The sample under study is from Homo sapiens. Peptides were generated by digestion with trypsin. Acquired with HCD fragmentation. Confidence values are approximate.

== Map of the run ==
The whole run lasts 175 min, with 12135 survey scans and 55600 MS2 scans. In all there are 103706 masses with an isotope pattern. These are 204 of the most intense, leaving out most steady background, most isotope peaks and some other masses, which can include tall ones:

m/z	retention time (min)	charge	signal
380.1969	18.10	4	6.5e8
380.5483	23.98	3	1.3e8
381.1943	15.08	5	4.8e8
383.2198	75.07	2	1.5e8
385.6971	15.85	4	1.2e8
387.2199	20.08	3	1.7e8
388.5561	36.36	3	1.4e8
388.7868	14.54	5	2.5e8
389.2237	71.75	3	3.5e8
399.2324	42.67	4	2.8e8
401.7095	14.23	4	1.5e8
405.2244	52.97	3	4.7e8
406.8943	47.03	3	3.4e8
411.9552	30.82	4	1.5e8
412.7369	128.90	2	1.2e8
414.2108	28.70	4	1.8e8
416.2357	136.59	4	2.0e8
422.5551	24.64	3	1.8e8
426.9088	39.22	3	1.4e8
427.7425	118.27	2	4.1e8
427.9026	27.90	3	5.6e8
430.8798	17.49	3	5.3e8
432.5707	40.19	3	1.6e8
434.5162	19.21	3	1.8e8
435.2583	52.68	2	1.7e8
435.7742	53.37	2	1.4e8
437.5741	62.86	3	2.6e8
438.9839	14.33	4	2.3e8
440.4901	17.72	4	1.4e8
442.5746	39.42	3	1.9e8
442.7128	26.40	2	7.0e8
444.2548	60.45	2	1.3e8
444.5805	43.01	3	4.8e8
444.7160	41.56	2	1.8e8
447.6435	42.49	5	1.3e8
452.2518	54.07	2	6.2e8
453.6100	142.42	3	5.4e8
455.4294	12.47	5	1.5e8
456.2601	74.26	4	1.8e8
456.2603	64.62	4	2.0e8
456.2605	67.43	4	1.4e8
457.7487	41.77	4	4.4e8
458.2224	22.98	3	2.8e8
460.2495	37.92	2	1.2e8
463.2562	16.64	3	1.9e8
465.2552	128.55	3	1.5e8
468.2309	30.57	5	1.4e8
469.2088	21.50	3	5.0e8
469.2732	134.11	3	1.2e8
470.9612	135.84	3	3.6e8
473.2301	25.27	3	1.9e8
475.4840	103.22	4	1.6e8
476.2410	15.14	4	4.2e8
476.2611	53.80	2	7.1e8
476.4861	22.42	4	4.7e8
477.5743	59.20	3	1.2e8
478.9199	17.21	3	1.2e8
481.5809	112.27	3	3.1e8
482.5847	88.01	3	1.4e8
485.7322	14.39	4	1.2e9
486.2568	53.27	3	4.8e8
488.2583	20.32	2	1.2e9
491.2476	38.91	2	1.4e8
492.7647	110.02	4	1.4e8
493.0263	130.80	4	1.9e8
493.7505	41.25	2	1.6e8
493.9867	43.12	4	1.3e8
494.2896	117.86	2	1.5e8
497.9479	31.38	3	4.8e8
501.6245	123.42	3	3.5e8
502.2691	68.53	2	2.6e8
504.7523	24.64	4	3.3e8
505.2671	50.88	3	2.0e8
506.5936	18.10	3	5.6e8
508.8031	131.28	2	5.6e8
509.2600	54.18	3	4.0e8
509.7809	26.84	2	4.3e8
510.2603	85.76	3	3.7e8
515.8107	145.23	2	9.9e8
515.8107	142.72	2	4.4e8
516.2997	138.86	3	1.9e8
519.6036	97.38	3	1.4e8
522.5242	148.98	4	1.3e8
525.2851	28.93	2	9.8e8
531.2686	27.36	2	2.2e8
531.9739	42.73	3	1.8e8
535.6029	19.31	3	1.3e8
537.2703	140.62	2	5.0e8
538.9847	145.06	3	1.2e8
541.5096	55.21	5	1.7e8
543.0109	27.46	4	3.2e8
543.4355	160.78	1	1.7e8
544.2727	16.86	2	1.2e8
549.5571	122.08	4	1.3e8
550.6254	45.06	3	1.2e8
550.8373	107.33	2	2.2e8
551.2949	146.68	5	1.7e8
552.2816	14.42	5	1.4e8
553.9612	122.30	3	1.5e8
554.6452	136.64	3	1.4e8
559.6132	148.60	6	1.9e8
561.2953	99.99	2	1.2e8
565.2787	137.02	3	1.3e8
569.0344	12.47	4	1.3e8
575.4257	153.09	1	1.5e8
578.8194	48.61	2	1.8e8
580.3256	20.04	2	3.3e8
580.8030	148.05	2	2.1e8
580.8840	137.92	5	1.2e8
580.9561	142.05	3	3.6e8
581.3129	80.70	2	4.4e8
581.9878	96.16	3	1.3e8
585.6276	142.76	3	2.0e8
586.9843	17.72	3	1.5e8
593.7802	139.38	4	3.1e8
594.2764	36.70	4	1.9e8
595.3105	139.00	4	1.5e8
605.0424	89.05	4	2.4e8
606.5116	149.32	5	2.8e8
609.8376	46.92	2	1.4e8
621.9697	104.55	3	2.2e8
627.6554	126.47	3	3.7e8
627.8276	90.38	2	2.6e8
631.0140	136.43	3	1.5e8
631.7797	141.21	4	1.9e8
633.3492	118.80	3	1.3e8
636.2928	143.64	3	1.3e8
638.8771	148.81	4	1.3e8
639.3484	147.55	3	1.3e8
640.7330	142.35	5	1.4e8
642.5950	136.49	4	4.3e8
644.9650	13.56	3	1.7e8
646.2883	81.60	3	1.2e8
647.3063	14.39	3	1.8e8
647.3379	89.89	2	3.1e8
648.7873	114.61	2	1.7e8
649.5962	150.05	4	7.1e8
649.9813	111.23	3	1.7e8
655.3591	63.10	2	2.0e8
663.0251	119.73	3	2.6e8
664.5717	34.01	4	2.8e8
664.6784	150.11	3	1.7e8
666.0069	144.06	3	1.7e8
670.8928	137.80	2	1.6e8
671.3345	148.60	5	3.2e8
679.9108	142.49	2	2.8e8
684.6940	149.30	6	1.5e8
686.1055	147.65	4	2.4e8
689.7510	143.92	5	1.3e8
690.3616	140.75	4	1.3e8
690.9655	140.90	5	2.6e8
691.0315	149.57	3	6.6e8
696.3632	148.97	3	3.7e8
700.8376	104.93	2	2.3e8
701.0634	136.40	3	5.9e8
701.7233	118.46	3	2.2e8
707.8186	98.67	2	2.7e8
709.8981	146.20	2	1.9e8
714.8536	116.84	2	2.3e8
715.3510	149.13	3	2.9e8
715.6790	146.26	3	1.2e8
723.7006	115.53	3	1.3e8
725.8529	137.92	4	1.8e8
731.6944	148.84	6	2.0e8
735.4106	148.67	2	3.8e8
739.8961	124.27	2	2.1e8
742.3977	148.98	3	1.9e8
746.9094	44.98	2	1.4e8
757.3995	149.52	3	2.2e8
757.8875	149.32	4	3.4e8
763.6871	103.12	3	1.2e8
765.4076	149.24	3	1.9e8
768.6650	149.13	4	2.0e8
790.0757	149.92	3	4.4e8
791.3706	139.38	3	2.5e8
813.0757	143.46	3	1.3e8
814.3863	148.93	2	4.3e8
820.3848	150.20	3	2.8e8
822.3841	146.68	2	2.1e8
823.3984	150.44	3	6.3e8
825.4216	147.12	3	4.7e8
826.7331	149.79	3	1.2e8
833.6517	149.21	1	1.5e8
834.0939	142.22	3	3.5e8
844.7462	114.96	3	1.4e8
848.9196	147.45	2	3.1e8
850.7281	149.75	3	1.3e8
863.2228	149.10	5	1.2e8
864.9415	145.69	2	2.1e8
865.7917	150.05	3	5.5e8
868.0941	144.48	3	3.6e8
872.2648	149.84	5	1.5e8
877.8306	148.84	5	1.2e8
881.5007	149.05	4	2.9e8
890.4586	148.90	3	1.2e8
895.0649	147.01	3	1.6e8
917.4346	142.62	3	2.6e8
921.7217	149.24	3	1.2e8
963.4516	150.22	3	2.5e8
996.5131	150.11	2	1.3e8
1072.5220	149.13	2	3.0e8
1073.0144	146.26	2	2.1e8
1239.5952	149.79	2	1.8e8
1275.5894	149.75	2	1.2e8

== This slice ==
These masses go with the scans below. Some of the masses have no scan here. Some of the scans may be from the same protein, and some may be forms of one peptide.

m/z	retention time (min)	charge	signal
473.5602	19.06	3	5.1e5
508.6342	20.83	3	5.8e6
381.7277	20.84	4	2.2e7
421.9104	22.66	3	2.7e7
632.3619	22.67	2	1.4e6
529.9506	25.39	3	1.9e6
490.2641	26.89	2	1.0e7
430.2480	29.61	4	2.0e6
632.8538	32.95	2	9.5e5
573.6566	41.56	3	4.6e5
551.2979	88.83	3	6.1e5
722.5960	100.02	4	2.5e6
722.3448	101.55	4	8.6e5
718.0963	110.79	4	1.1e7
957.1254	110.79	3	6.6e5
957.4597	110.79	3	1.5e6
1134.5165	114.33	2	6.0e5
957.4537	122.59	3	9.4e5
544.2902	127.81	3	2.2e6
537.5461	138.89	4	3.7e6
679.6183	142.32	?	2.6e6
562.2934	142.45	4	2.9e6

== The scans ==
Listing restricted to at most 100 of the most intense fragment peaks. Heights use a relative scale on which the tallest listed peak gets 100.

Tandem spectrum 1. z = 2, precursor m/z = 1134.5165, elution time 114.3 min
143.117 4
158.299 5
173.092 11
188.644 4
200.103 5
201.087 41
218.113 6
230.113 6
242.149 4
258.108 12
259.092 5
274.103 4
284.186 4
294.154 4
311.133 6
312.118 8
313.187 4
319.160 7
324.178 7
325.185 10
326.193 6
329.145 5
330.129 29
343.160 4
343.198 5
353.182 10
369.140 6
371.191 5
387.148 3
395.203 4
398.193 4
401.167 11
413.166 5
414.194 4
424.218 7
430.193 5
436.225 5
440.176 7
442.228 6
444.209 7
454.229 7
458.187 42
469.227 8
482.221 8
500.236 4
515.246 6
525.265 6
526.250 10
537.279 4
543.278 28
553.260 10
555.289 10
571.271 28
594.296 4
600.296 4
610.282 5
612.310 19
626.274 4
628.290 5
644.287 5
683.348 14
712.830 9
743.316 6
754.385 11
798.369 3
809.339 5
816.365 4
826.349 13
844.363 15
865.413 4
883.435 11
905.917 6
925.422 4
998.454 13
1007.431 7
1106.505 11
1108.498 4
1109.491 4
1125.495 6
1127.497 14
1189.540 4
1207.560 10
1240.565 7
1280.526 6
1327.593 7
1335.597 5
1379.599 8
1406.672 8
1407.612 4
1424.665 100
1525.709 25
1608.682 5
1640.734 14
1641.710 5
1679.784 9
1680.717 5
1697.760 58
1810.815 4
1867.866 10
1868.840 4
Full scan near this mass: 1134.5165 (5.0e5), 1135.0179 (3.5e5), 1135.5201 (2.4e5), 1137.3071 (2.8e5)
Marked peaks: 218.113: y2, 319.160: y3, 555.289: y5, 612.310: y6, 683.348: y7, 754.385: y8, 883.435: y9, 998.454: y10, 1127.497: y11, 1240.565: y12, 1327.593: y13, 1424.665: y14, 712.830: y14++, 1525.709: y15, 1640.734: y16, 1697.760: y17, 1810.815: y18, 905.917: y18++, 1867.866: y19, 201.087: b2, 330.129: b3, 401.167: b4, 458.187: b5, 571.271: b6, 628.290: b7, 743.316: b8, 844.363: b9, 200.103: y2-H2O, 537.279: y5-H2O, 594.296: y6-H2O, 865.413: y9-H2O, 1109.491: y11-H2O, 1406.672: y14-H2O, 1407.612: y14-NH3, 1680.717: y17-NH3, 925.422: y19-H2O++, 312.118: b3-H2O, 440.176: b5-H2O, 553.260: b6-H2O, 610.282: b7-H2O, 826.349: b9-H2O, 173.092: a2, 430.193: a5, 543.278: a6, 600.296: a7, 1125.495: parent-H2O++, 230.113: internal-TQ, 242.149: internal-AGI, 258.108: internal-EAG, 259.092: internal-EE, 274.103: internal-GDT, 294.154: internal-GHV, 329.145: internal-EAAG, 343.160: internal-GIGD, 371.191: internal-EAGI, 387.148: internal-EEAG, 395.203: internal-GHVT
Likeliest peptide: AEEAGIGDTPSLEDEAAGHVTQA (high, 99%)
Protein: a variant or close relative of Microtubule-associated protein tau (MAPT, P10636)

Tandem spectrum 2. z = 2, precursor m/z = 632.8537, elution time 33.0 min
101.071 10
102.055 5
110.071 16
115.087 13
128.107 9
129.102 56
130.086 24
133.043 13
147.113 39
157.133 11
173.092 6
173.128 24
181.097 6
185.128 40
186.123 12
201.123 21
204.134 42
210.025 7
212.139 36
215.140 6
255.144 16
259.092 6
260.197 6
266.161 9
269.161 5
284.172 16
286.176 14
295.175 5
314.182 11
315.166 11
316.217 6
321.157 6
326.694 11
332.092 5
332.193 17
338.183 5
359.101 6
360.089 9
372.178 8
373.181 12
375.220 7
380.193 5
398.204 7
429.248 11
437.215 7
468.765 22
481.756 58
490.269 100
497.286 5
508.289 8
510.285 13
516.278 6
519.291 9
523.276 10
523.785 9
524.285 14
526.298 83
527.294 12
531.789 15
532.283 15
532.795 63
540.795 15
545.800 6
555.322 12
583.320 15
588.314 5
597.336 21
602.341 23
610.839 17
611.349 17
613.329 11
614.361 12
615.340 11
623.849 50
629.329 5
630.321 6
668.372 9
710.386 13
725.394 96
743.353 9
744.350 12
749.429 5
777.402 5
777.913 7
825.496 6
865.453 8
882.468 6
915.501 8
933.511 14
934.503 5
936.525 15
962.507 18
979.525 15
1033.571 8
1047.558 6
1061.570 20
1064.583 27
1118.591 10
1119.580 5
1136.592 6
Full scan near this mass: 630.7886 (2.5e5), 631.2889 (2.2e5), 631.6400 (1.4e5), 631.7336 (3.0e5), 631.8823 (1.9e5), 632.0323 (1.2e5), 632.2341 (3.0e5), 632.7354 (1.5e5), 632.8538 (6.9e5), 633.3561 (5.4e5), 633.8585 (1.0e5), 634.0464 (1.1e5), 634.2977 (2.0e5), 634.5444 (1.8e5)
Marked peaks: 147.113: y1, 332.193: y3, 429.248: y4, 526.298: y5, 725.394: y8, 979.525: y10, 490.269: y10++, 540.795: y11++, 185.128: b2, 286.176: b3, 597.336: b6, 668.372: b7, 933.511: b10, 1118.591: b12, 129.102: y1-H2O, 130.086: y1-NH3, 314.182: y3-H2O, 315.166: y3-NH3, 865.453: y9-NH3, 962.507: y10-NH3, 481.756: y10-NH3++, 531.789: y11-H2O++, 532.283: y11-NH3++, 915.501: b10-H2O, 157.133: a2, 623.849: parent-H2O++, 173.092: internal-AT, 255.144: internal-PR(cit), 380.193: internal-PPGQ, 101.071: imm. Q
Likeliest peptide: IATPR(cit)GAAPPGQK (fairly high, 90%)
Protein: Microtubule-associated protein tau (MAPT, P10636)

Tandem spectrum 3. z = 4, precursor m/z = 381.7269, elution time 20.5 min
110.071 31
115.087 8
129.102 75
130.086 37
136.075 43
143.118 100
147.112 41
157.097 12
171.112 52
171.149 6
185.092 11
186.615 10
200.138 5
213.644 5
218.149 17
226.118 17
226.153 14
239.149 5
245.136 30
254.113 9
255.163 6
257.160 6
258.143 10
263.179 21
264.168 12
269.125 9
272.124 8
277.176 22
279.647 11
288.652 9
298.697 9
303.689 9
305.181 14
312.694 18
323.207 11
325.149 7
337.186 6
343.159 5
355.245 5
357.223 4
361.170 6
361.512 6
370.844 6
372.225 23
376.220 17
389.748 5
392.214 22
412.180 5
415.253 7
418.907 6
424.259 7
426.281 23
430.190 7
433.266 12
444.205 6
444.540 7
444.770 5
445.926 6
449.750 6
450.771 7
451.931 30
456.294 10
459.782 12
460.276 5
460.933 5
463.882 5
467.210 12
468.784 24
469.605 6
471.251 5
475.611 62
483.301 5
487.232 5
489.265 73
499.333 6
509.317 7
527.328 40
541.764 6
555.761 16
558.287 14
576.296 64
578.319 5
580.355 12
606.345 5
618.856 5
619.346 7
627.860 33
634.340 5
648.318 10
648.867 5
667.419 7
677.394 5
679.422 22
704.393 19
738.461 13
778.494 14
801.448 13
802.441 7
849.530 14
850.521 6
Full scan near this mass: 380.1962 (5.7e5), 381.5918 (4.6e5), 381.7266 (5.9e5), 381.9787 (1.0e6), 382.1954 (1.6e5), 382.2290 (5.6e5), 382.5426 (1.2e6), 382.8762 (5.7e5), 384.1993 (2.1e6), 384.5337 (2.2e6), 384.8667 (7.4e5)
Marked peaks: 147.112: y1, 218.149: y2, 305.181: y3, 392.214: y4, 489.265: y5, 245.136: y5++, 576.296: y6, 288.652: y6++, 704.393: y7, 801.448: y8, 449.750: y9++, 627.860: y12++, 418.907: y12+++, 677.394: y13++, 451.931: y13+++, 475.611: y14+++, 171.112: b2, 263.179: b5++, 129.102: y1-H2O, 130.086: y1-NH3, 200.138: y2-H2O, 471.251: y5-H2O, 558.287: y6-H2O, 279.647: y6-H2O++, 618.856: y12-H2O++, 619.346: y12-NH3++, 509.317: b10-H2O++, 143.118: a2, 157.097: internal-SP-CO, 185.092: internal-SP, 226.153: internal-PK, 254.113: internal-SPS-H2O, 272.124: internal-SPS, 323.207: internal-PPK, 343.159: internal-PSSA, 355.245: internal-VVR, 357.223: internal-VRT, 426.281: internal-AVVR, 456.294: internal-VVRT
Likeliest peptide: VAVVRTPPKSPSSAK (high, 99%)
Protein: Microtubule-associated protein tau (MAPT, P10636)

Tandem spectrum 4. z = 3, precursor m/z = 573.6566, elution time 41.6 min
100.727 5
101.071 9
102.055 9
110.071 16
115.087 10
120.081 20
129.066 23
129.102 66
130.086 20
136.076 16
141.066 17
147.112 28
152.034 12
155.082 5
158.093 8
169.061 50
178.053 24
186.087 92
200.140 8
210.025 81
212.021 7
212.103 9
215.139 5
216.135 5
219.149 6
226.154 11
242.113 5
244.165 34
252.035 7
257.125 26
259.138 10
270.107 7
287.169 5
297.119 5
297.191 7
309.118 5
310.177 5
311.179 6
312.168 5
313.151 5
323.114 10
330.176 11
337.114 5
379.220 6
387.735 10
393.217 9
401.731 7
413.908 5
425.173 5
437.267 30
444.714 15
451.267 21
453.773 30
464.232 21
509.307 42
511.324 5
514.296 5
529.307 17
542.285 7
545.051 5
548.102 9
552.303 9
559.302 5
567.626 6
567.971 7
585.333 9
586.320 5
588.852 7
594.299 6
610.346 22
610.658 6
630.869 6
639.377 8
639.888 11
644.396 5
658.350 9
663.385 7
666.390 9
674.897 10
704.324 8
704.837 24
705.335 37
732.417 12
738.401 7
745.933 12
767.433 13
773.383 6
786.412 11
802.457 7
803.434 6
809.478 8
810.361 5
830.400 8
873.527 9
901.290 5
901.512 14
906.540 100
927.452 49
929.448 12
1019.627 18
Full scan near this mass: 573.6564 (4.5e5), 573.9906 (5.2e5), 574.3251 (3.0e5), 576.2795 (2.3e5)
Marked peaks: 147.112: y1, 244.165: y2, 509.307: y5, 610.346: y6, 809.478: y8, 906.540: y9, 453.773: y9++, 1019.627: y10, 588.852: y11++, 639.377: y12++, 674.897: y13++, 767.433: y15++, 186.087: b2, 257.125: b3, 738.401: b15++, 129.102: y1-H2O, 130.086: y1-NH3, 226.154: y2-H2O, 297.191: y3-H2O, 630.869: y12-NH3++, 666.390: y13-NH3++, 169.061: b2-NH3, 425.173: b5-NH3, 158.093: a2, 567.971: parent-NH3+++, 312.168: internal-ATR(cit)-H2O, 330.176: internal-ATR(cit), 101.071: imm. Q
Likeliest peptide: GQANATR(cit)IPAKTPPAPK (fairly high, 90%)
Protein: Microtubule-associated protein tau (MAPT, P10636)

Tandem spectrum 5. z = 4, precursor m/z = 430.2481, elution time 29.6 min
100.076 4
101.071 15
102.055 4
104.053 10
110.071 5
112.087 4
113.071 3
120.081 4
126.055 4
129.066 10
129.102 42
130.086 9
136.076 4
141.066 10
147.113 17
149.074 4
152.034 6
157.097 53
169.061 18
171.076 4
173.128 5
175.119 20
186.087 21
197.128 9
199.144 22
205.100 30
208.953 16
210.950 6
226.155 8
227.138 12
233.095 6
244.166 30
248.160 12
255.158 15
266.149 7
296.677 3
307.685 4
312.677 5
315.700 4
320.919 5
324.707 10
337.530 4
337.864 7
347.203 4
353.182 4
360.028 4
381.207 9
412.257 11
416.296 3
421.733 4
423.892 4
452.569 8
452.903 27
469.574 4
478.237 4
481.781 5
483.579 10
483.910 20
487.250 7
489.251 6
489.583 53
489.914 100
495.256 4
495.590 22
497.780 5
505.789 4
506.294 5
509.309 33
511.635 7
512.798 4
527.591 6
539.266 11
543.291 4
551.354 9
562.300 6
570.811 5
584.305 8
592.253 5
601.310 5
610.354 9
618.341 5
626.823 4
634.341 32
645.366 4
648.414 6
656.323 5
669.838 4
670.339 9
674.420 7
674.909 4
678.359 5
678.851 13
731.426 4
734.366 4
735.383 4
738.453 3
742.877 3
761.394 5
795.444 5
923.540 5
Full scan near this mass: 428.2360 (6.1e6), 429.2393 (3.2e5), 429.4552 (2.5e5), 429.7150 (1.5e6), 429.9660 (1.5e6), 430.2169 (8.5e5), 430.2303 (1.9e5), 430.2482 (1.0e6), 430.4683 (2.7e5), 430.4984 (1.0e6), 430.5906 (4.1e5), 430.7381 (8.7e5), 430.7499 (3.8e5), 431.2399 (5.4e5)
Compared with scan 4, the neutral mass is about 0.98 Da lighter. Recurring here: that scan's b2, y1, y2, y5 and y6.
Marked peaks: 147.113: y1, 244.166: y2, 412.257: y4, 509.309: y5, 255.158: y5++, 610.354: y6, 738.453: y7, 731.426: y14++, 511.635: y15+++, 186.087: b2, 129.102: y1-H2O, 130.086: y1-NH3, 226.155: y2-H2O, 227.138: y2-NH3, 296.677: y6-H2O++, 169.061: b2-NH3, 101.071: imm. Q, 112.087: imm. R-NH3
Likeliest peptide: GQANATRIPAKTPPAPK (high, 99%)
Protein: Microtubule-associated protein tau (MAPT, P10636)

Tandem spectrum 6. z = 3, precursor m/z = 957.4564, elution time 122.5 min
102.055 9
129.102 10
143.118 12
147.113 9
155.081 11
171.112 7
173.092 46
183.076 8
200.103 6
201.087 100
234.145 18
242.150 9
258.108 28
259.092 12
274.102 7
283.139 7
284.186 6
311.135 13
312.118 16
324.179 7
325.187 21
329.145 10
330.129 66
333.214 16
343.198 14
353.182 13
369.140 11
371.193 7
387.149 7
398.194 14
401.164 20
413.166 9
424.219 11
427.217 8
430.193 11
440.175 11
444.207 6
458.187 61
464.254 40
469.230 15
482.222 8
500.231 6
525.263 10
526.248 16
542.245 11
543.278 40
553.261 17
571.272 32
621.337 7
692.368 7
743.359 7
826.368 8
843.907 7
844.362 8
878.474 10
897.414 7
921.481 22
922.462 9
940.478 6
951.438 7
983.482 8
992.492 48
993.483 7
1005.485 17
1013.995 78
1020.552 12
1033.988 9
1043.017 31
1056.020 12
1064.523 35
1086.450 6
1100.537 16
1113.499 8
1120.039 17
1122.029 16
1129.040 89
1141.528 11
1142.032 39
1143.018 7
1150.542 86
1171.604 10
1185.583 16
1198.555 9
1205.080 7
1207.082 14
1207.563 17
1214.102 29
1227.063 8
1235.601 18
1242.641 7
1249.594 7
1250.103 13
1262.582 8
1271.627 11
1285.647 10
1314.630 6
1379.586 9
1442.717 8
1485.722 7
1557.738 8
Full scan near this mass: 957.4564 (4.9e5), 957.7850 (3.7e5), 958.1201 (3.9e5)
Against scan 1, the neutral mass is about 602.33 Da heavier. Shared peaks include that scan's b2, b3, b4, b5, b6 and b9. Moved by the same mass, divided by the ion's charge: scan 1's y3 to 921.481 (y8 here), y14++ to 1013.995 (y19++ here), y18++ to 1207.082 (y23++ here).
Marked peaks: 147.113: y1, 234.145: y2, 333.214: y3, 464.254: y4, 621.337: y5, 692.368: y6, 921.481: y8, 1020.552: y9, 1285.647: y12, 1485.722: y14, 1013.995: y19++, 1064.523: y20++, 1122.029: y21++, 1150.542: y22++, 1207.082: y23++, 1235.601: y24++, 201.087: b2, 330.129: b3, 401.164: b4, 458.187: b5, 571.272: b6, 844.362: b9, 1141.528: b12, 129.102: y1-H2O, 1005.485: y19-NH3++, 1056.020: y20-NH3++, 1113.499: y21-NH3++, 1142.032: y22-NH3++, 1198.555: y23-NH3++, 1227.063: y24-NH3++, 1262.582: y25-NH3++, 183.076: b2-H2O, 312.118: b3-H2O, 440.175: b5-H2O, 553.261: b6-H2O, 826.368: b9-H2O, 173.092: a2, 430.193: a5, 543.278: a6, 951.438: parent-H2O+++, 143.118: internal-GI-CO, 171.112: internal-GI, 200.103: internal-QA, 242.150: internal-AGI, 258.108: internal-EAG, 259.092: internal-EE, 274.102: internal-GDT, 329.145: internal-EAAG, 371.193: internal-EAGI, 387.149: internal-EEAG, 427.217: internal-PSLE, 542.245: internal-PSLED, 102.055: imm. E
Likeliest peptide: AEEAGIGDTPSLEDEAAGHVTQAR(cit)MVSK (fairly high, 90%)
Protein: a variant or close relative of Microtubule-associated protein tau (MAPT, P10636)

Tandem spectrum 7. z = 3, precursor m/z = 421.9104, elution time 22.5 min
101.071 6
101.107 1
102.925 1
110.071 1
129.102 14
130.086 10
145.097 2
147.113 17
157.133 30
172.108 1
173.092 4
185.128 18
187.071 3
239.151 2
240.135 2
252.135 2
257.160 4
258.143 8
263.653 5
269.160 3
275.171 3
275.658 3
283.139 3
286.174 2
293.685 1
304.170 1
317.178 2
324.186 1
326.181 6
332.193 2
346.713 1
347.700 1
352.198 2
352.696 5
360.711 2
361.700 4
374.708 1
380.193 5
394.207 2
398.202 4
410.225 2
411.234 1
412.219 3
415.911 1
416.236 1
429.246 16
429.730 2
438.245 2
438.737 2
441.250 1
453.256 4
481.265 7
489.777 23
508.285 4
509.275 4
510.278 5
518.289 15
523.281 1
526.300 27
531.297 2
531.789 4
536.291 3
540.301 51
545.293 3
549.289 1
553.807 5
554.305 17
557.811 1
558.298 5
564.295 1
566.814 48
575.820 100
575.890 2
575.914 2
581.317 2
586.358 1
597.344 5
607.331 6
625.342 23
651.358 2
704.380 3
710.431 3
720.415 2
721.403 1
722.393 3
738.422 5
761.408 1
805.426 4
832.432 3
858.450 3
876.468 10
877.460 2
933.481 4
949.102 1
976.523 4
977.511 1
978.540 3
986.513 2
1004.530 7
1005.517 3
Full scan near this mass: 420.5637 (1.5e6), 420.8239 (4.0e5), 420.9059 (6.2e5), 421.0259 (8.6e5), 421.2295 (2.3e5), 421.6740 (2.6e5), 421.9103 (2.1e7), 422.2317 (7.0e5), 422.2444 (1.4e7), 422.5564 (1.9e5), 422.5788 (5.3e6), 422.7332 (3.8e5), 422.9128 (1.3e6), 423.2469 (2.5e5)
Relative to scan 2, the neutral mass is about 0.98 Da lighter. Recurring here: that scan's b2, b3, y1, y3, y4 and y5. Shifted by that mass, divided by the ion's charge: that scan's y10 to 978.540, y10++ to 489.777, y11++ to 540.301.
Marked peaks: 147.113: y1, 275.171: y2, 332.193: y3, 429.246: y4, 526.300: y5, 263.653: y5++, 597.344: y6, 441.250: y9++, 978.540: y10, 489.777: y10++, 540.301: y11++, 575.820: y12++, 185.128: b2, 286.174: b3, 738.422: b8, 129.102: y1-H2O, 130.086: y1-NH3, 257.160: y2-H2O, 258.143: y2-NH3, 411.234: y4-H2O, 412.219: y4-NH3, 509.275: y5-NH3, 326.181: y7-NH3++, 481.265: y10-NH3++, 531.297: y11-H2O++, 531.789: y11-NH3++, 566.814: y12-H2O++, 720.415: b8-H2O, 721.403: b8-NH3, 360.711: b8-H2O++, 157.133: a2, 710.431: a8, 415.911: parent-H2O+++, 416.236: parent-NH3+++, 145.097: internal-AT-CO, 173.092: internal-AT, 240.135: internal-AAP, 252.135: internal-PPG, 283.139: internal-PGQ, 380.193: internal-PPGQ, 453.256: internal-PRGAA, 101.071: imm. Q, 101.107: imm. K
Likeliest peptide: IATPRGAAPPGQK (high, 99%)
Protein: Microtubule-associated protein tau (MAPT, P10636)

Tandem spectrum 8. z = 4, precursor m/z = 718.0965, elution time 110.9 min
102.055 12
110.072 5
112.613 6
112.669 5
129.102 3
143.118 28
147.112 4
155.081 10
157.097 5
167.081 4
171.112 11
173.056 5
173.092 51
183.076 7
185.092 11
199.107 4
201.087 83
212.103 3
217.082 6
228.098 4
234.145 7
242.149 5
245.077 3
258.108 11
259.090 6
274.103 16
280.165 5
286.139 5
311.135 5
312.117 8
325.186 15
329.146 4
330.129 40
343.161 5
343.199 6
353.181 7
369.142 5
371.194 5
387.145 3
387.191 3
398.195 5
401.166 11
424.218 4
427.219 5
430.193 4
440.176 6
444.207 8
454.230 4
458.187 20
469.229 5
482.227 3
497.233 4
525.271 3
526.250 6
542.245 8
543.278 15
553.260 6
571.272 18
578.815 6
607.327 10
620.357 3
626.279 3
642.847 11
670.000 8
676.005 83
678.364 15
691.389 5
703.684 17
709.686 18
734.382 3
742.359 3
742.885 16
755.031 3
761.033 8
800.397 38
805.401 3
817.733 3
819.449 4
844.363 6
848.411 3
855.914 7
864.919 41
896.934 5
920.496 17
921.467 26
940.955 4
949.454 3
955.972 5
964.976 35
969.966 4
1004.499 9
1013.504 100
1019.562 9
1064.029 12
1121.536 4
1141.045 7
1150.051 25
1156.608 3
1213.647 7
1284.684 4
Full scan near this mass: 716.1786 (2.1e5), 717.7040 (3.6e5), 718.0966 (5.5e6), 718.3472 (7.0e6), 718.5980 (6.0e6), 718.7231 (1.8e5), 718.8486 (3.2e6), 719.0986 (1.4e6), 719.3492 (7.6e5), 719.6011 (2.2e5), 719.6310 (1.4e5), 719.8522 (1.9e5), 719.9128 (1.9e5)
Compared with scan 6, the neutral mass is about 0.99 Da lighter. Shared peaks include scan 6's b2, b3, b4, b5, b6, b9, y1 and y2. Moved by the same mass: scan 6's y5 to 620.357, y6 to 691.389, y8 to 920.496, y9 to 1019.562, y12 to 1284.684.
Marked peaks: 147.112: y1, 234.145: y2, 620.357: y5, 691.389: y6, 819.449: y7, 920.496: y8, 1019.562: y9, 578.815: y10++, 1213.647: y11, 607.327: y11++, 1284.684: y12, 642.847: y12++, 678.364: y13++, 742.885: y14++, 800.397: y15++, 864.919: y16++, 921.467: y17++, 964.976: y18++, 1013.504: y19++, 676.005: y19+++, 1064.029: y20++, 709.686: y20+++, 1121.536: y21++, 1150.051: y22++, 201.087: b2, 330.129: b3, 401.166: b4, 458.187: b5, 571.272: b6, 844.363: b9, 129.102: y1-H2O, 855.914: y16-H2O++, 955.972: y18-H2O++, 1004.499: y19-H2O++, 1141.045: y22-H2O++, 183.076: b2-H2O, 312.117: b3-H2O, 440.176: b5-H2O, 553.260: b6-H2O, 173.092: a2, 430.193: a5, 543.278: a6, 143.118: internal-GI-CO, 157.097: internal-PS-CO, 167.081: internal-PS-H2O, 171.112: internal-GI, 173.056: internal-GD, 185.092: internal-PS, 199.107: internal-TP, 217.082: internal-DT, 242.149: internal-AGI, 245.077: internal-ED, 258.108: internal-EAG, 259.090: internal-EE, 274.103: internal-GDT, 286.139: internal-IGD, 329.146: internal-EAAG, 343.161: internal-GIGD, 371.194: internal-EAGI, 427.219: internal-PSLE, 542.245: internal-PSLED, 102.055: imm. E, 110.072: imm. H
Likeliest peptide: AEEAGIGDTPSLEDEAAGHVTQARMVSK (high, 99%)
Protein: a variant or close relative of Microtubule-associated protein tau (MAPT, P10636)

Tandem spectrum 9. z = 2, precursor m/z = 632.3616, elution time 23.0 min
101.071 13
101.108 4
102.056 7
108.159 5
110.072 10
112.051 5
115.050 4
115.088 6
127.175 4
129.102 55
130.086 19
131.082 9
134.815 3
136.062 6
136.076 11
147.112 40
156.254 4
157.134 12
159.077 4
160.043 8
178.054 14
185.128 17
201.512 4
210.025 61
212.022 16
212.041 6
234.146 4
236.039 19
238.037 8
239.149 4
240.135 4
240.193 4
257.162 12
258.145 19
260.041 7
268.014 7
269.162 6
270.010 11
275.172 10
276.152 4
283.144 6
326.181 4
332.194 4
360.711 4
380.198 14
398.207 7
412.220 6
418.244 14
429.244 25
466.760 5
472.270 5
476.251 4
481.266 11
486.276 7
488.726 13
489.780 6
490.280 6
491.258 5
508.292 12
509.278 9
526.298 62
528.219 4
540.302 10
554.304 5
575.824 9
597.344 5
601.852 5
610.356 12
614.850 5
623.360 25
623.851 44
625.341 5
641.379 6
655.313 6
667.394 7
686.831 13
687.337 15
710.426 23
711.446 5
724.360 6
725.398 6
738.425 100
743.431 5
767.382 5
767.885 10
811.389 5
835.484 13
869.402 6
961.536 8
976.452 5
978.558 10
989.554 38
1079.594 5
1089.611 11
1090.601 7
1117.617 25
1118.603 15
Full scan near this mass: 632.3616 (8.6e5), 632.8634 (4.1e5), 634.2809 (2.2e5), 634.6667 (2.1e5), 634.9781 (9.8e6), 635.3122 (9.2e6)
Same neutral mass as scan 7, in a different charge state and at about the same time. The peaks in common include that scan's y3, y4, y5, y6, y10, y10++, y11++ and y12++.
Marked peaks: 147.112: y1, 275.172: y2, 332.194: y3, 429.244: y4, 526.298: y5, 597.344: y6, 725.398: y8, 978.558: y10, 489.780: y10++, 1079.594: y11, 540.302: y11++, 575.824: y12++, 185.128: b2, 667.394: b7, 738.425: b8, 835.484: b9, 418.244: b9++, 989.554: b11, 1117.617: b12, 129.102: y1-H2O, 130.086: y1-NH3, 257.162: y2-H2O, 258.145: y2-NH3, 412.220: y4-NH3, 509.278: y5-NH3, 326.181: y7-NH3++, 961.536: y10-NH3, 481.266: y10-NH3++, 360.711: b8-H2O++, 486.276: b11-H2O++, 157.134: a2, 623.360: parent-H2O++, 623.851: parent-NH3++, 240.135: internal-AAP, 101.071: imm. Q, 101.108: imm. K, 490.280: y10++ M+1
Likeliest peptide: IATPRGAAPPGQK (high, 99%)
Protein: Microtubule-associated protein tau (MAPT, P10636)

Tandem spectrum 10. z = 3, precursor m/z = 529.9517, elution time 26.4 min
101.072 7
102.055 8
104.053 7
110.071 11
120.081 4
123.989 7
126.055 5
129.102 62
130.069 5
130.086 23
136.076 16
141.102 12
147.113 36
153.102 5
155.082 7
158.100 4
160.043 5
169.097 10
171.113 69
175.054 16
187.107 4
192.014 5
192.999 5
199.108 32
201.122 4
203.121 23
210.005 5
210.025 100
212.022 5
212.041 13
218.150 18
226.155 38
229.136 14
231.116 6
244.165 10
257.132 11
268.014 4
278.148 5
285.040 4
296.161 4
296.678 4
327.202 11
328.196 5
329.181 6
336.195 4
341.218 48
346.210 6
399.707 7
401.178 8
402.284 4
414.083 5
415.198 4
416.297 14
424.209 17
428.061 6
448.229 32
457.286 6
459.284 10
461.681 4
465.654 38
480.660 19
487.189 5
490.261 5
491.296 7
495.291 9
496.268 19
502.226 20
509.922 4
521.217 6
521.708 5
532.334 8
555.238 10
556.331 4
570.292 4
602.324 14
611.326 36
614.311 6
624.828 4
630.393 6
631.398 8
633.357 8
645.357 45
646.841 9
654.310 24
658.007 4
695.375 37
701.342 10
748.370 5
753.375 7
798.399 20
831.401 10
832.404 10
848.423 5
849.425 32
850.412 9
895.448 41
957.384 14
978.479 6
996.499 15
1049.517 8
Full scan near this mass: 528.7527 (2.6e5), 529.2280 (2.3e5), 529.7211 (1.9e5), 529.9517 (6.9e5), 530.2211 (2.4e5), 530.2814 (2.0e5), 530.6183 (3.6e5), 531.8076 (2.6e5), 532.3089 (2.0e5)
Marked peaks: 147.113: y1, 244.165: y2, 341.218: y3, 171.113: y3++, 614.311: y6, 701.342: y7, 798.399: y8, 399.707: y8++, 895.448: y9, 448.229: y9++, 996.499: y10, 611.326: y12++, 646.841: y13++, 695.375: y14++, 496.268: y15+++, 199.108: b2, 296.161: b3, 296.678: b6++, 129.102: y1-H2O, 130.086: y1-NH3, 226.155: y2-H2O, 602.324: y12-H2O++, 278.148: b3-H2O, 327.202: internal-PKT, 491.296: internal-PPAPK, 495.291: internal-PAPKT, 555.238: internal-PPSSGE, 102.055: imm. E
Likeliest peptide: TPPAPKTPPSSGEPPK (high, 99%)
Protein: Microtubule-associated protein tau (MAPT, P10636)

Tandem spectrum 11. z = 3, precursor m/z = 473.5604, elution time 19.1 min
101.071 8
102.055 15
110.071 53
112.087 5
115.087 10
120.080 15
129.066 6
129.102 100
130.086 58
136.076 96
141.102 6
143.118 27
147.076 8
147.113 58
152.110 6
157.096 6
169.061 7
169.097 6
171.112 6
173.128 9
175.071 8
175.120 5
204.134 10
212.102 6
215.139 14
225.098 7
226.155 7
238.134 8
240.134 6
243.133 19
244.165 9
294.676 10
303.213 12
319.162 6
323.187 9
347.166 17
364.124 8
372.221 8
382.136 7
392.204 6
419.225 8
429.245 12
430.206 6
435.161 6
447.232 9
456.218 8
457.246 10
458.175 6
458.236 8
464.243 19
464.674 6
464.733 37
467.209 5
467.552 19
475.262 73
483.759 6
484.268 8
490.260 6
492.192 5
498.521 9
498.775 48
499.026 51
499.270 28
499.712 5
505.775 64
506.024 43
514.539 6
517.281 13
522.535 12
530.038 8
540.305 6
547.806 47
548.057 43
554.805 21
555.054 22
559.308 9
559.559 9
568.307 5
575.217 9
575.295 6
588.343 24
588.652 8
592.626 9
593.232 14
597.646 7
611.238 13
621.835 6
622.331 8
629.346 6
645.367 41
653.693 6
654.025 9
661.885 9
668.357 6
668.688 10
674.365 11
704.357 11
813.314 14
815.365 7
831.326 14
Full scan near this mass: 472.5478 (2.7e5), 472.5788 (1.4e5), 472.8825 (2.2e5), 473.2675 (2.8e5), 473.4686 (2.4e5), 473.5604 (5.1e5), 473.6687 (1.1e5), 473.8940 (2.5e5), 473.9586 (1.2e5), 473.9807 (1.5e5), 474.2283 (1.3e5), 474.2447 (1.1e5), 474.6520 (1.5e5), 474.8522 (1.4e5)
Marked peaks: 147.113: y1, 303.213: y2, 152.110: y2++, 475.262: y4, 238.134: y4++, 588.343: y5, 294.676: y5++, 645.367: y6, 323.187: y6++, 392.204: y11+++, 382.136: b3, 611.238: b6, 831.326: b8, 129.102: y1-H2O, 130.086: y1-NH3, 457.246: y4-H2O, 458.236: y4-NH3, 364.124: b3-H2O, 435.161: b4-H2O, 593.232: b6-H2O, 813.314: b8-H2O, 102.055: a1, 467.552: parent-H2O+++, 110.071: imm. H, 112.087: imm. R-NH3, 136.076: imm. Y
Likeliest peptide: EDHAGTYGLGDRK (high, 99%)
Protein: Microtubule-associated protein tau (MAPT, P10636)

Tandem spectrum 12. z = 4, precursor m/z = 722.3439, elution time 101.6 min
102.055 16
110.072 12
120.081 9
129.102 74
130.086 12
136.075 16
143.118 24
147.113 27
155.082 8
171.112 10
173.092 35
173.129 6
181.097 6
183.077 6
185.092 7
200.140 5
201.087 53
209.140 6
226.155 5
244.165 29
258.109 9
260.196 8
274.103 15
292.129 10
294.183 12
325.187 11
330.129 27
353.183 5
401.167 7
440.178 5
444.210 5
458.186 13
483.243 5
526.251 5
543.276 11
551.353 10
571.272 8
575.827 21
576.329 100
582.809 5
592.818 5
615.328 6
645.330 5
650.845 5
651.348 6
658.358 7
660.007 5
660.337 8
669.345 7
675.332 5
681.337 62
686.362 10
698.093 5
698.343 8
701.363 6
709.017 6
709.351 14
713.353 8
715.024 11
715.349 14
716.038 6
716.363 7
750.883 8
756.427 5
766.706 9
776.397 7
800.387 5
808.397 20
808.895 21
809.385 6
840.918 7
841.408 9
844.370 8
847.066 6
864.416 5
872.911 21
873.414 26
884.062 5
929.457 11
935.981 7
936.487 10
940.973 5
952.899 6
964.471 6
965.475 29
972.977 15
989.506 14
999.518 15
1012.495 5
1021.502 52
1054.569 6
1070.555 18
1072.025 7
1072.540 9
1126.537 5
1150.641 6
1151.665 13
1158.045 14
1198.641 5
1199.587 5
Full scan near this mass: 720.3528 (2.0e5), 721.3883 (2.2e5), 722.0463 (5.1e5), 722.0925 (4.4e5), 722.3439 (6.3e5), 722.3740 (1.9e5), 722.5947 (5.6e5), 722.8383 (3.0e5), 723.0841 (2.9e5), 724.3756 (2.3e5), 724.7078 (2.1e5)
Marked peaks: 147.113: y1, 936.487: y8, 615.328: y11++, 650.845: y12++, 686.362: y13++, 750.883: y14++, 808.397: y15++, 872.911: y16++, 929.457: y17++, 972.977: y18++, 1021.502: y19++, 681.337: y19+++, 1072.025: y20++, 715.024: y20+++, 1158.045: y22++, 201.087: b2, 330.129: b3, 401.167: b4, 458.186: b5, 571.272: b6, 844.370: b9, 129.102: y1-H2O, 130.086: y1-NH3, 776.397: y15-CH4SO++, 840.918: y16-CH4SO++, 940.973: y18-CH4SO++, 964.471: y18-NH3++, 989.506: y19-CH4SO++, 1012.495: y19-H2O++, 183.077: b2-H2O, 440.178: b5-H2O, 173.092: a2, 543.276: a6, 258.109: internal-EAG, 274.103: internal-GDT, 102.055: imm. E, 110.072: imm. H, 651.348: y12++ M+1, 808.895: y15++ M+1, 873.414: y16++ M+1
Likeliest peptide: AEEAGIGDTPSLEDEAAGHVTQARM(ox)VSK selected as M+1 (high, 99%)
Protein: a variant or close relative of Microtubule-associated protein tau (MAPT, P10636)

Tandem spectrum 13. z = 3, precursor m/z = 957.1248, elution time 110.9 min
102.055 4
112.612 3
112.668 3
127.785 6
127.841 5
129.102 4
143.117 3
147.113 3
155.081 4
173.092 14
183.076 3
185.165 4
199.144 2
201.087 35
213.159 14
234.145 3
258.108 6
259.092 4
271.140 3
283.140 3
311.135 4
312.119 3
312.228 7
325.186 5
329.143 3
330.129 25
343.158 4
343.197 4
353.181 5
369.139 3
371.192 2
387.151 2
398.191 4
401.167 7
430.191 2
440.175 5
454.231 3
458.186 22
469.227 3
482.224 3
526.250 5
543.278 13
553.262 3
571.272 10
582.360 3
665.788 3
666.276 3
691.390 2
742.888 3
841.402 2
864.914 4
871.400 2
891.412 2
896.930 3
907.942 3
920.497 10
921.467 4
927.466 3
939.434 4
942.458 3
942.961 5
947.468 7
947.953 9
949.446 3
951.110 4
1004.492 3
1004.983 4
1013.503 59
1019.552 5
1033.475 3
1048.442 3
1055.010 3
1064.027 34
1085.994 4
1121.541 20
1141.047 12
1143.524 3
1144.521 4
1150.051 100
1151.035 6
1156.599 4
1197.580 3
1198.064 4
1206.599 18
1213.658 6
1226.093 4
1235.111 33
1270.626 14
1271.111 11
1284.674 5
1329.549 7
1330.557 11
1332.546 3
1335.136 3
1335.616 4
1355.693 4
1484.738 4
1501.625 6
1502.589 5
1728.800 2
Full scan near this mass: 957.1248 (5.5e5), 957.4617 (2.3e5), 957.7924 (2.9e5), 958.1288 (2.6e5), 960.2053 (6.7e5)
Same neutral mass as scan 8, at another charge and at about the same time. Shared peaks include that scan's y12, y14++, y16++, y17++, y19++, y20++, y21++ and y22++.
Marked peaks: 147.113: y1, 234.145: y2, 691.390: y6, 920.497: y8, 1019.552: y9, 1213.658: y11, 1284.674: y12, 742.888: y14++, 864.914: y16++, 921.467: y17++, 1013.503: y19++, 1064.027: y20++, 1121.541: y21++, 1150.051: y22++, 1206.599: y23++, 1235.111: y24++, 1270.626: y25++, 1335.136: y26++, 201.087: b2, 330.129: b3, 401.167: b4, 458.186: b5, 571.272: b6, 129.102: y1-H2O, 1004.492: y19-H2O++, 1004.983: y19-NH3++, 1055.010: y20-H2O++, 1141.047: y22-H2O++, 1197.580: y23-H2O++, 1198.064: y23-NH3++, 1226.093: y24-H2O++, 183.076: b2-H2O, 312.119: b3-H2O, 440.175: b5-H2O, 553.262: b6-H2O, 173.092: a2, 430.191: a5, 543.278: a6, 951.110: parent-H2O+++, 258.108: internal-EAG, 259.092: internal-EE, 329.143: internal-EAAG, 343.158: internal-GIGD, 371.192: internal-EAGI, 387.151: internal-EEAG, 102.055: imm. E
Likeliest peptide: AEEAGIGDTPSLEDEAAGHVTQARMVSK (high, 99%)
Protein: a variant or close relative of Microtubule-associated protein tau (MAPT, P10636)

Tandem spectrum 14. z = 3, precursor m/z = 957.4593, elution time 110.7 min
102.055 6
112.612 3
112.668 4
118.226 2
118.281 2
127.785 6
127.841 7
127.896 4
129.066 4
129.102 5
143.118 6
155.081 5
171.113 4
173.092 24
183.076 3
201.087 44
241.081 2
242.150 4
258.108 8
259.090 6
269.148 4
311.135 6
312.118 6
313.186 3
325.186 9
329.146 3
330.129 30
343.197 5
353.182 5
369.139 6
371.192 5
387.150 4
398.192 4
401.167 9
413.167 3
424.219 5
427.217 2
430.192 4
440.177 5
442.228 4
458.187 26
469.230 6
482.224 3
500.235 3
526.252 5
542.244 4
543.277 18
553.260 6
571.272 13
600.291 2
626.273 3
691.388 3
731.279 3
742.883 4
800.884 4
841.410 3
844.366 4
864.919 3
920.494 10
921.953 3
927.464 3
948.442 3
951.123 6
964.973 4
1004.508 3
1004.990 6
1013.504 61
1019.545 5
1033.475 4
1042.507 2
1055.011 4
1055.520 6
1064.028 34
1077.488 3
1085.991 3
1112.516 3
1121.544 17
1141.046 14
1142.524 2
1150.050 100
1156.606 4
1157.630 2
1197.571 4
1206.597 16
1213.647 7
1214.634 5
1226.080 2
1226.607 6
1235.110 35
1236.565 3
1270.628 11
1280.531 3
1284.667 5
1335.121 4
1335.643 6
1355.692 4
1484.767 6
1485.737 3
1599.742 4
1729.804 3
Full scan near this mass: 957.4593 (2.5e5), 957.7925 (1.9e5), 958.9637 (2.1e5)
Marked peaks: 691.388: y6, 920.494: y8, 1156.606: y10, 1213.647: y11, 1284.667: y12, 1484.767: y14, 742.883: y14++, 864.919: y16++, 964.973: y18++, 1013.504: y19++, 1064.028: y20++, 1121.544: y21++, 1150.050: y22++, 1206.597: y23++, 1235.110: y24++, 1270.628: y25++, 201.087: b2, 330.129: b3, 401.167: b4, 458.187: b5, 571.272: b6, 844.366: b9, 129.102: y1-H2O, 1004.508: y19-H2O++, 1004.990: y19-NH3++, 1055.011: y20-H2O++, 1055.520: y20-NH3++, 1141.046: y22-H2O++, 1197.571: y23-H2O++, 1226.080: y24-H2O++, 1226.607: y24-NH3++, 183.076: b2-H2O, 312.118: b3-H2O, 440.177: b5-H2O, 553.260: b6-H2O, 173.092: a2, 430.192: a5, 543.277: a6, 951.123: parent-H2O+++, 129.066: internal-AG, 143.118: internal-GI-CO, 171.113: internal-GI, 241.081: internal-EE-H2O, 242.150: internal-AGI, 258.108: internal-EAG, 259.090: internal-EE, 329.146: internal-EAAG, 371.192: internal-EAGI, 387.150: internal-EEAG, 427.217: internal-PSLE, 542.244: internal-PSLED, 102.055: imm. E
Likeliest peptide: AEEAGIGDTPSLEDEAAGHVTQARMVSK selected as M+1 (high, 99%)
Protein: a variant or close relative of Microtubule-associated protein tau (MAPT, P10636)

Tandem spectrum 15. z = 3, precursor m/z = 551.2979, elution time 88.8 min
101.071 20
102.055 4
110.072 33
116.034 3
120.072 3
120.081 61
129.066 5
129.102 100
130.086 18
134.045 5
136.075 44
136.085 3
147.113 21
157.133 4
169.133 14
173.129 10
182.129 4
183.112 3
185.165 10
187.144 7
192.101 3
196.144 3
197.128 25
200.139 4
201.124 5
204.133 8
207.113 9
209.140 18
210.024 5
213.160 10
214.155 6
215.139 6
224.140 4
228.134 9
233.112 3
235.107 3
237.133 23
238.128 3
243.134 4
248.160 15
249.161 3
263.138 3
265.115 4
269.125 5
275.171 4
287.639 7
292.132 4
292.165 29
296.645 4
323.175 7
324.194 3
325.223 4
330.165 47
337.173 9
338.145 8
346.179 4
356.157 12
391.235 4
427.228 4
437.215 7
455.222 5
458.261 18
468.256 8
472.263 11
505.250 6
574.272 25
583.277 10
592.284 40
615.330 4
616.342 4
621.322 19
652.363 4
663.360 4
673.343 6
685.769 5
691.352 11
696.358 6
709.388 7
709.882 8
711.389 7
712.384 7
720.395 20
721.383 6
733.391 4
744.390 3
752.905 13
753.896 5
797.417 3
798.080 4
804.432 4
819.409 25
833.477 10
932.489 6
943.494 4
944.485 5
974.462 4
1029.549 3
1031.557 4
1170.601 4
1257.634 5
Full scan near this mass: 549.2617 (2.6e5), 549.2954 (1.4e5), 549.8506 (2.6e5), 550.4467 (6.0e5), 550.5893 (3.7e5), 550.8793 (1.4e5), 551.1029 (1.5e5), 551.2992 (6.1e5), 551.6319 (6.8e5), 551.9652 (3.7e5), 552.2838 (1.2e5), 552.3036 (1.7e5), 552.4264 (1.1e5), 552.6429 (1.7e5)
Marked peaks: 134.045: y1, 233.112: y2, 330.165: y3, 458.261: y4, 621.322: y5, 720.395: y6, 833.477: y7, 237.133: b2, 505.250: b6, 592.284: b7, 296.645: b7++, 691.352: b8, 346.179: b8++, 819.409: b9, 932.489: b10, 1031.557: b11, 116.034: y1-H2O, 472.263: y8-H2O++, 574.272: b7-H2O, 287.639: b7-H2O++, 673.343: b8-H2O, 337.173: b8-H2O++, 209.140: a2, 663.360: a8, 269.125: internal-PGGG, 325.223: internal-KPV, 356.157: internal-PGGGS, 391.235: internal-VYK, 455.222: internal-PGGGSV, 101.071: imm. Q, 110.072: imm. H, 136.075: imm. Y
Likeliest peptide: HVPGGGSVQIVYKPVD (high, 99%)
Protein: Microtubule-associated protein tau (MAPT, P10636)

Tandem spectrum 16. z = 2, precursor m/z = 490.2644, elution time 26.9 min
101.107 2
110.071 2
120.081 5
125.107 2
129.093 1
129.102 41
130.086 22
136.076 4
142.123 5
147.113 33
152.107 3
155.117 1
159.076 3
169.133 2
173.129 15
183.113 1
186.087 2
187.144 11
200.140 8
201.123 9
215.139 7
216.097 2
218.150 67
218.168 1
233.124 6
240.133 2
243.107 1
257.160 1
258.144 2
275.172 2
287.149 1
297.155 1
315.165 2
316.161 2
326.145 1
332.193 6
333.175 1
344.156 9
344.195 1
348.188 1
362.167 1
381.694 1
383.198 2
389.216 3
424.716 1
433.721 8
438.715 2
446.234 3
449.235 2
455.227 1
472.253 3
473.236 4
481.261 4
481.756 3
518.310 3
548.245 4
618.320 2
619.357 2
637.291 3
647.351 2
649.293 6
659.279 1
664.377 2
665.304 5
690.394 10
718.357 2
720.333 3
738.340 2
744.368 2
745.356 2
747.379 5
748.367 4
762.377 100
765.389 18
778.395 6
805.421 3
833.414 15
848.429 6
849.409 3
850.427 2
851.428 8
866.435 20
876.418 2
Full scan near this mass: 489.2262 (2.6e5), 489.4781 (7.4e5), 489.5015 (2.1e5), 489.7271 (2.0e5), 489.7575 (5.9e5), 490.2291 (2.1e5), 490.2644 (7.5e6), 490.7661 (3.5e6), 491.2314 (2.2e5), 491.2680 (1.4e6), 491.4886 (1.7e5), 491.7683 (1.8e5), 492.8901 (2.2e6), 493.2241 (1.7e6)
Marked peaks: 147.113: y1, 218.150: y2, 333.175: y3, 618.320: y5, 765.389: y6, 383.198: y6++, 866.435: y7, 433.721: y7++, 215.139: b2, 518.310: b4, 647.351: b5, 762.377: b6, 381.694: b6++, 833.414: b7, 129.102: y1-H2O, 130.086: y1-NH3, 200.140: y2-H2O, 201.123: y2-NH3, 315.165: y3-H2O, 747.379: y6-H2O, 748.367: y6-NH3, 848.429: y7-H2O, 849.409: y7-NH3, 424.716: y7-H2O++, 344.195: b3-H2O, 744.368: b6-H2O, 745.356: b6-NH3, 187.144: a2, 619.357: a5, 805.421: a7, 481.261: parent-H2O++, 548.245: internal-FREN(deam), 101.107: imm. K, 120.081: imm. F
Likeliest peptide: LTFREN(deam)AK (high, 99%)
Protein: Microtubule-associated protein tau (MAPT, P10636)

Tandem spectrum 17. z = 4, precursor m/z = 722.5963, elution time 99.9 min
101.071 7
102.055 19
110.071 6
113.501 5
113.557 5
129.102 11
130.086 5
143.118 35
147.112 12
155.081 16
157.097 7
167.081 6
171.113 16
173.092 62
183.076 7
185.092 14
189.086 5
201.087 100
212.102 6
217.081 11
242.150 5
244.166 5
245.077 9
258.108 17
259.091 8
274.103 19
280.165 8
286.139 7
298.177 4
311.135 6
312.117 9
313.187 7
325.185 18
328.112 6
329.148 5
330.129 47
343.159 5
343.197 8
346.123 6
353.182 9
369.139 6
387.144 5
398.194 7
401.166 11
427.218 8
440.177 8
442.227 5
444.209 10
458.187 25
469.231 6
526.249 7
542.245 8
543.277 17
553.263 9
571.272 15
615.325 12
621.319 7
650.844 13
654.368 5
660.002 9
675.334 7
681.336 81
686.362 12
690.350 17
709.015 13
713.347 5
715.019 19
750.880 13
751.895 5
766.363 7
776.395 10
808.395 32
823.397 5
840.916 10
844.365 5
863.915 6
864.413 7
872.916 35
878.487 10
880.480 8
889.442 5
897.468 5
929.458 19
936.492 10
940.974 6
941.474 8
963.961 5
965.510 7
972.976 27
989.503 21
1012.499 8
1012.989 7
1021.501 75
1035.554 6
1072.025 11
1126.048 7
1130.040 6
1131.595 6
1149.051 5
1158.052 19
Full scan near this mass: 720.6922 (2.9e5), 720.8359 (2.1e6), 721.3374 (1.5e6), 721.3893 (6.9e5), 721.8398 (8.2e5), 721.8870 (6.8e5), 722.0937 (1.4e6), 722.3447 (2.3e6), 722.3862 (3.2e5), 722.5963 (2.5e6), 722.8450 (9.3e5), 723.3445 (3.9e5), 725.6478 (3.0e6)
Marked peaks: 147.112: y1, 936.492: y8, 1035.554: y9, 615.325: y11++, 650.844: y12++, 686.362: y13++, 750.880: y14++, 808.395: y15++, 872.916: y16++, 929.458: y17++, 972.976: y18++, 1021.501: y19++, 681.336: y19+++, 1072.025: y20++, 715.019: y20+++, 1158.052: y22++, 201.087: b2, 330.129: b3, 401.166: b4, 458.187: b5, 571.272: b6, 844.365: b9, 129.102: y1-H2O, 130.086: y1-NH3, 776.395: y15-CH4SO++, 840.916: y16-CH4SO++, 863.915: y16-H2O++, 940.974: y18-CH4SO++, 963.961: y18-H2O++, 989.503: y19-CH4SO++, 1012.499: y19-H2O++, 1012.989: y19-NH3++, 1126.048: y22-CH4SO++, 1149.051: y22-H2O++, 183.076: b2-H2O, 312.117: b3-H2O, 440.177: b5-H2O, 553.263: b6-H2O, 173.092: a2, 543.277: a6, 143.118: internal-GI-CO, 157.097: internal-PS-CO, 167.081: internal-PS-H2O, 171.113: internal-GI, 185.092: internal-PS, 189.086: internal-DT-CO, 217.081: internal-DT, 242.150: internal-AGI, 245.077: internal-ED, 258.108: internal-EAG, 259.091: internal-EE, 274.103: internal-GDT, 280.165: internal-PSL-H2O, 286.139: internal-IGD, 298.177: internal-PSL, 343.159: internal-GIGD, 427.218: internal-PSLE, 542.245: internal-PSLED, 101.071: imm. Q, 102.055: imm. E, 110.071: imm. H, 864.413: y16-H2O++ M+1, 941.474: y18-CH4SO++ M+1
Likeliest peptide: AEEAGIGDTPSLEDEAAGHVTQARM(ox)VSK selected as M+2 (high, 99%)
Protein: a variant or close relative of Microtubule-associated protein tau (MAPT, P10636)

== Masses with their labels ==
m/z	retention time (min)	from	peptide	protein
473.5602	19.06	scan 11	EDHAGTYGLGDRK	MAPT
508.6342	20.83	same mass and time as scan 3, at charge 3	VAVVRTPPKSPSSAK	MAPT
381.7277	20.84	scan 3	VAVVRTPPKSPSSAK	MAPT
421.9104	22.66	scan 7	IATPRGAAPPGQK	MAPT
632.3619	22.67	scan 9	IATPRGAAPPGQK	MAPT
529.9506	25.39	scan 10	TPPAPKTPPSSGEPPK	MAPT
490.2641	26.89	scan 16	LTFREN(deam)AK	MAPT
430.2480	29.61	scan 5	GQANATRIPAKTPPAPK	MAPT
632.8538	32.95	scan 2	IATPR(cit)GAAPPGQK	MAPT
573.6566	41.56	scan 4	GQANATR(cit)IPAKTPPAPK	MAPT
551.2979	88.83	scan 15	HVPGGGSVQIVYKPVD	MAPT
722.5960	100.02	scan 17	AEEAGIGDTPSLEDEAAGHVTQARM(ox)VSK selected as M+2	a variant or close relative of MAPT
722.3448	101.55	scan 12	AEEAGIGDTPSLEDEAAGHVTQARM(ox)VSK selected as M+1	a variant or close relative of MAPT
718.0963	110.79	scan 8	AEEAGIGDTPSLEDEAAGHVTQARMVSK	a variant or close relative of MAPT
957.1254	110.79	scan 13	AEEAGIGDTPSLEDEAAGHVTQARMVSK	a variant or close relative of MAPT
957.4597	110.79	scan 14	AEEAGIGDTPSLEDEAAGHVTQARMVSK selected as M+1	a variant or close relative of MAPT
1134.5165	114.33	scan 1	AEEAGIGDTPSLEDEAAGHVTQA	a variant or close relative of MAPT
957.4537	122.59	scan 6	AEEAGIGDTPSLEDEAAGHVTQAR(cit)MVSK	a variant or close relative of MAPT
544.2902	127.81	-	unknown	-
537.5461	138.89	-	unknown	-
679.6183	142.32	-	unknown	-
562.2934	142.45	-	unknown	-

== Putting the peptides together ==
- Scans 1, 2, 3, 4, 5, 6, 7, 8, 9, 10, 11, 12, 13, 14, 15, 16 and 17: 9 peptides of Microtubule-associated protein tau (MAPT, P10636) or of its close relatives.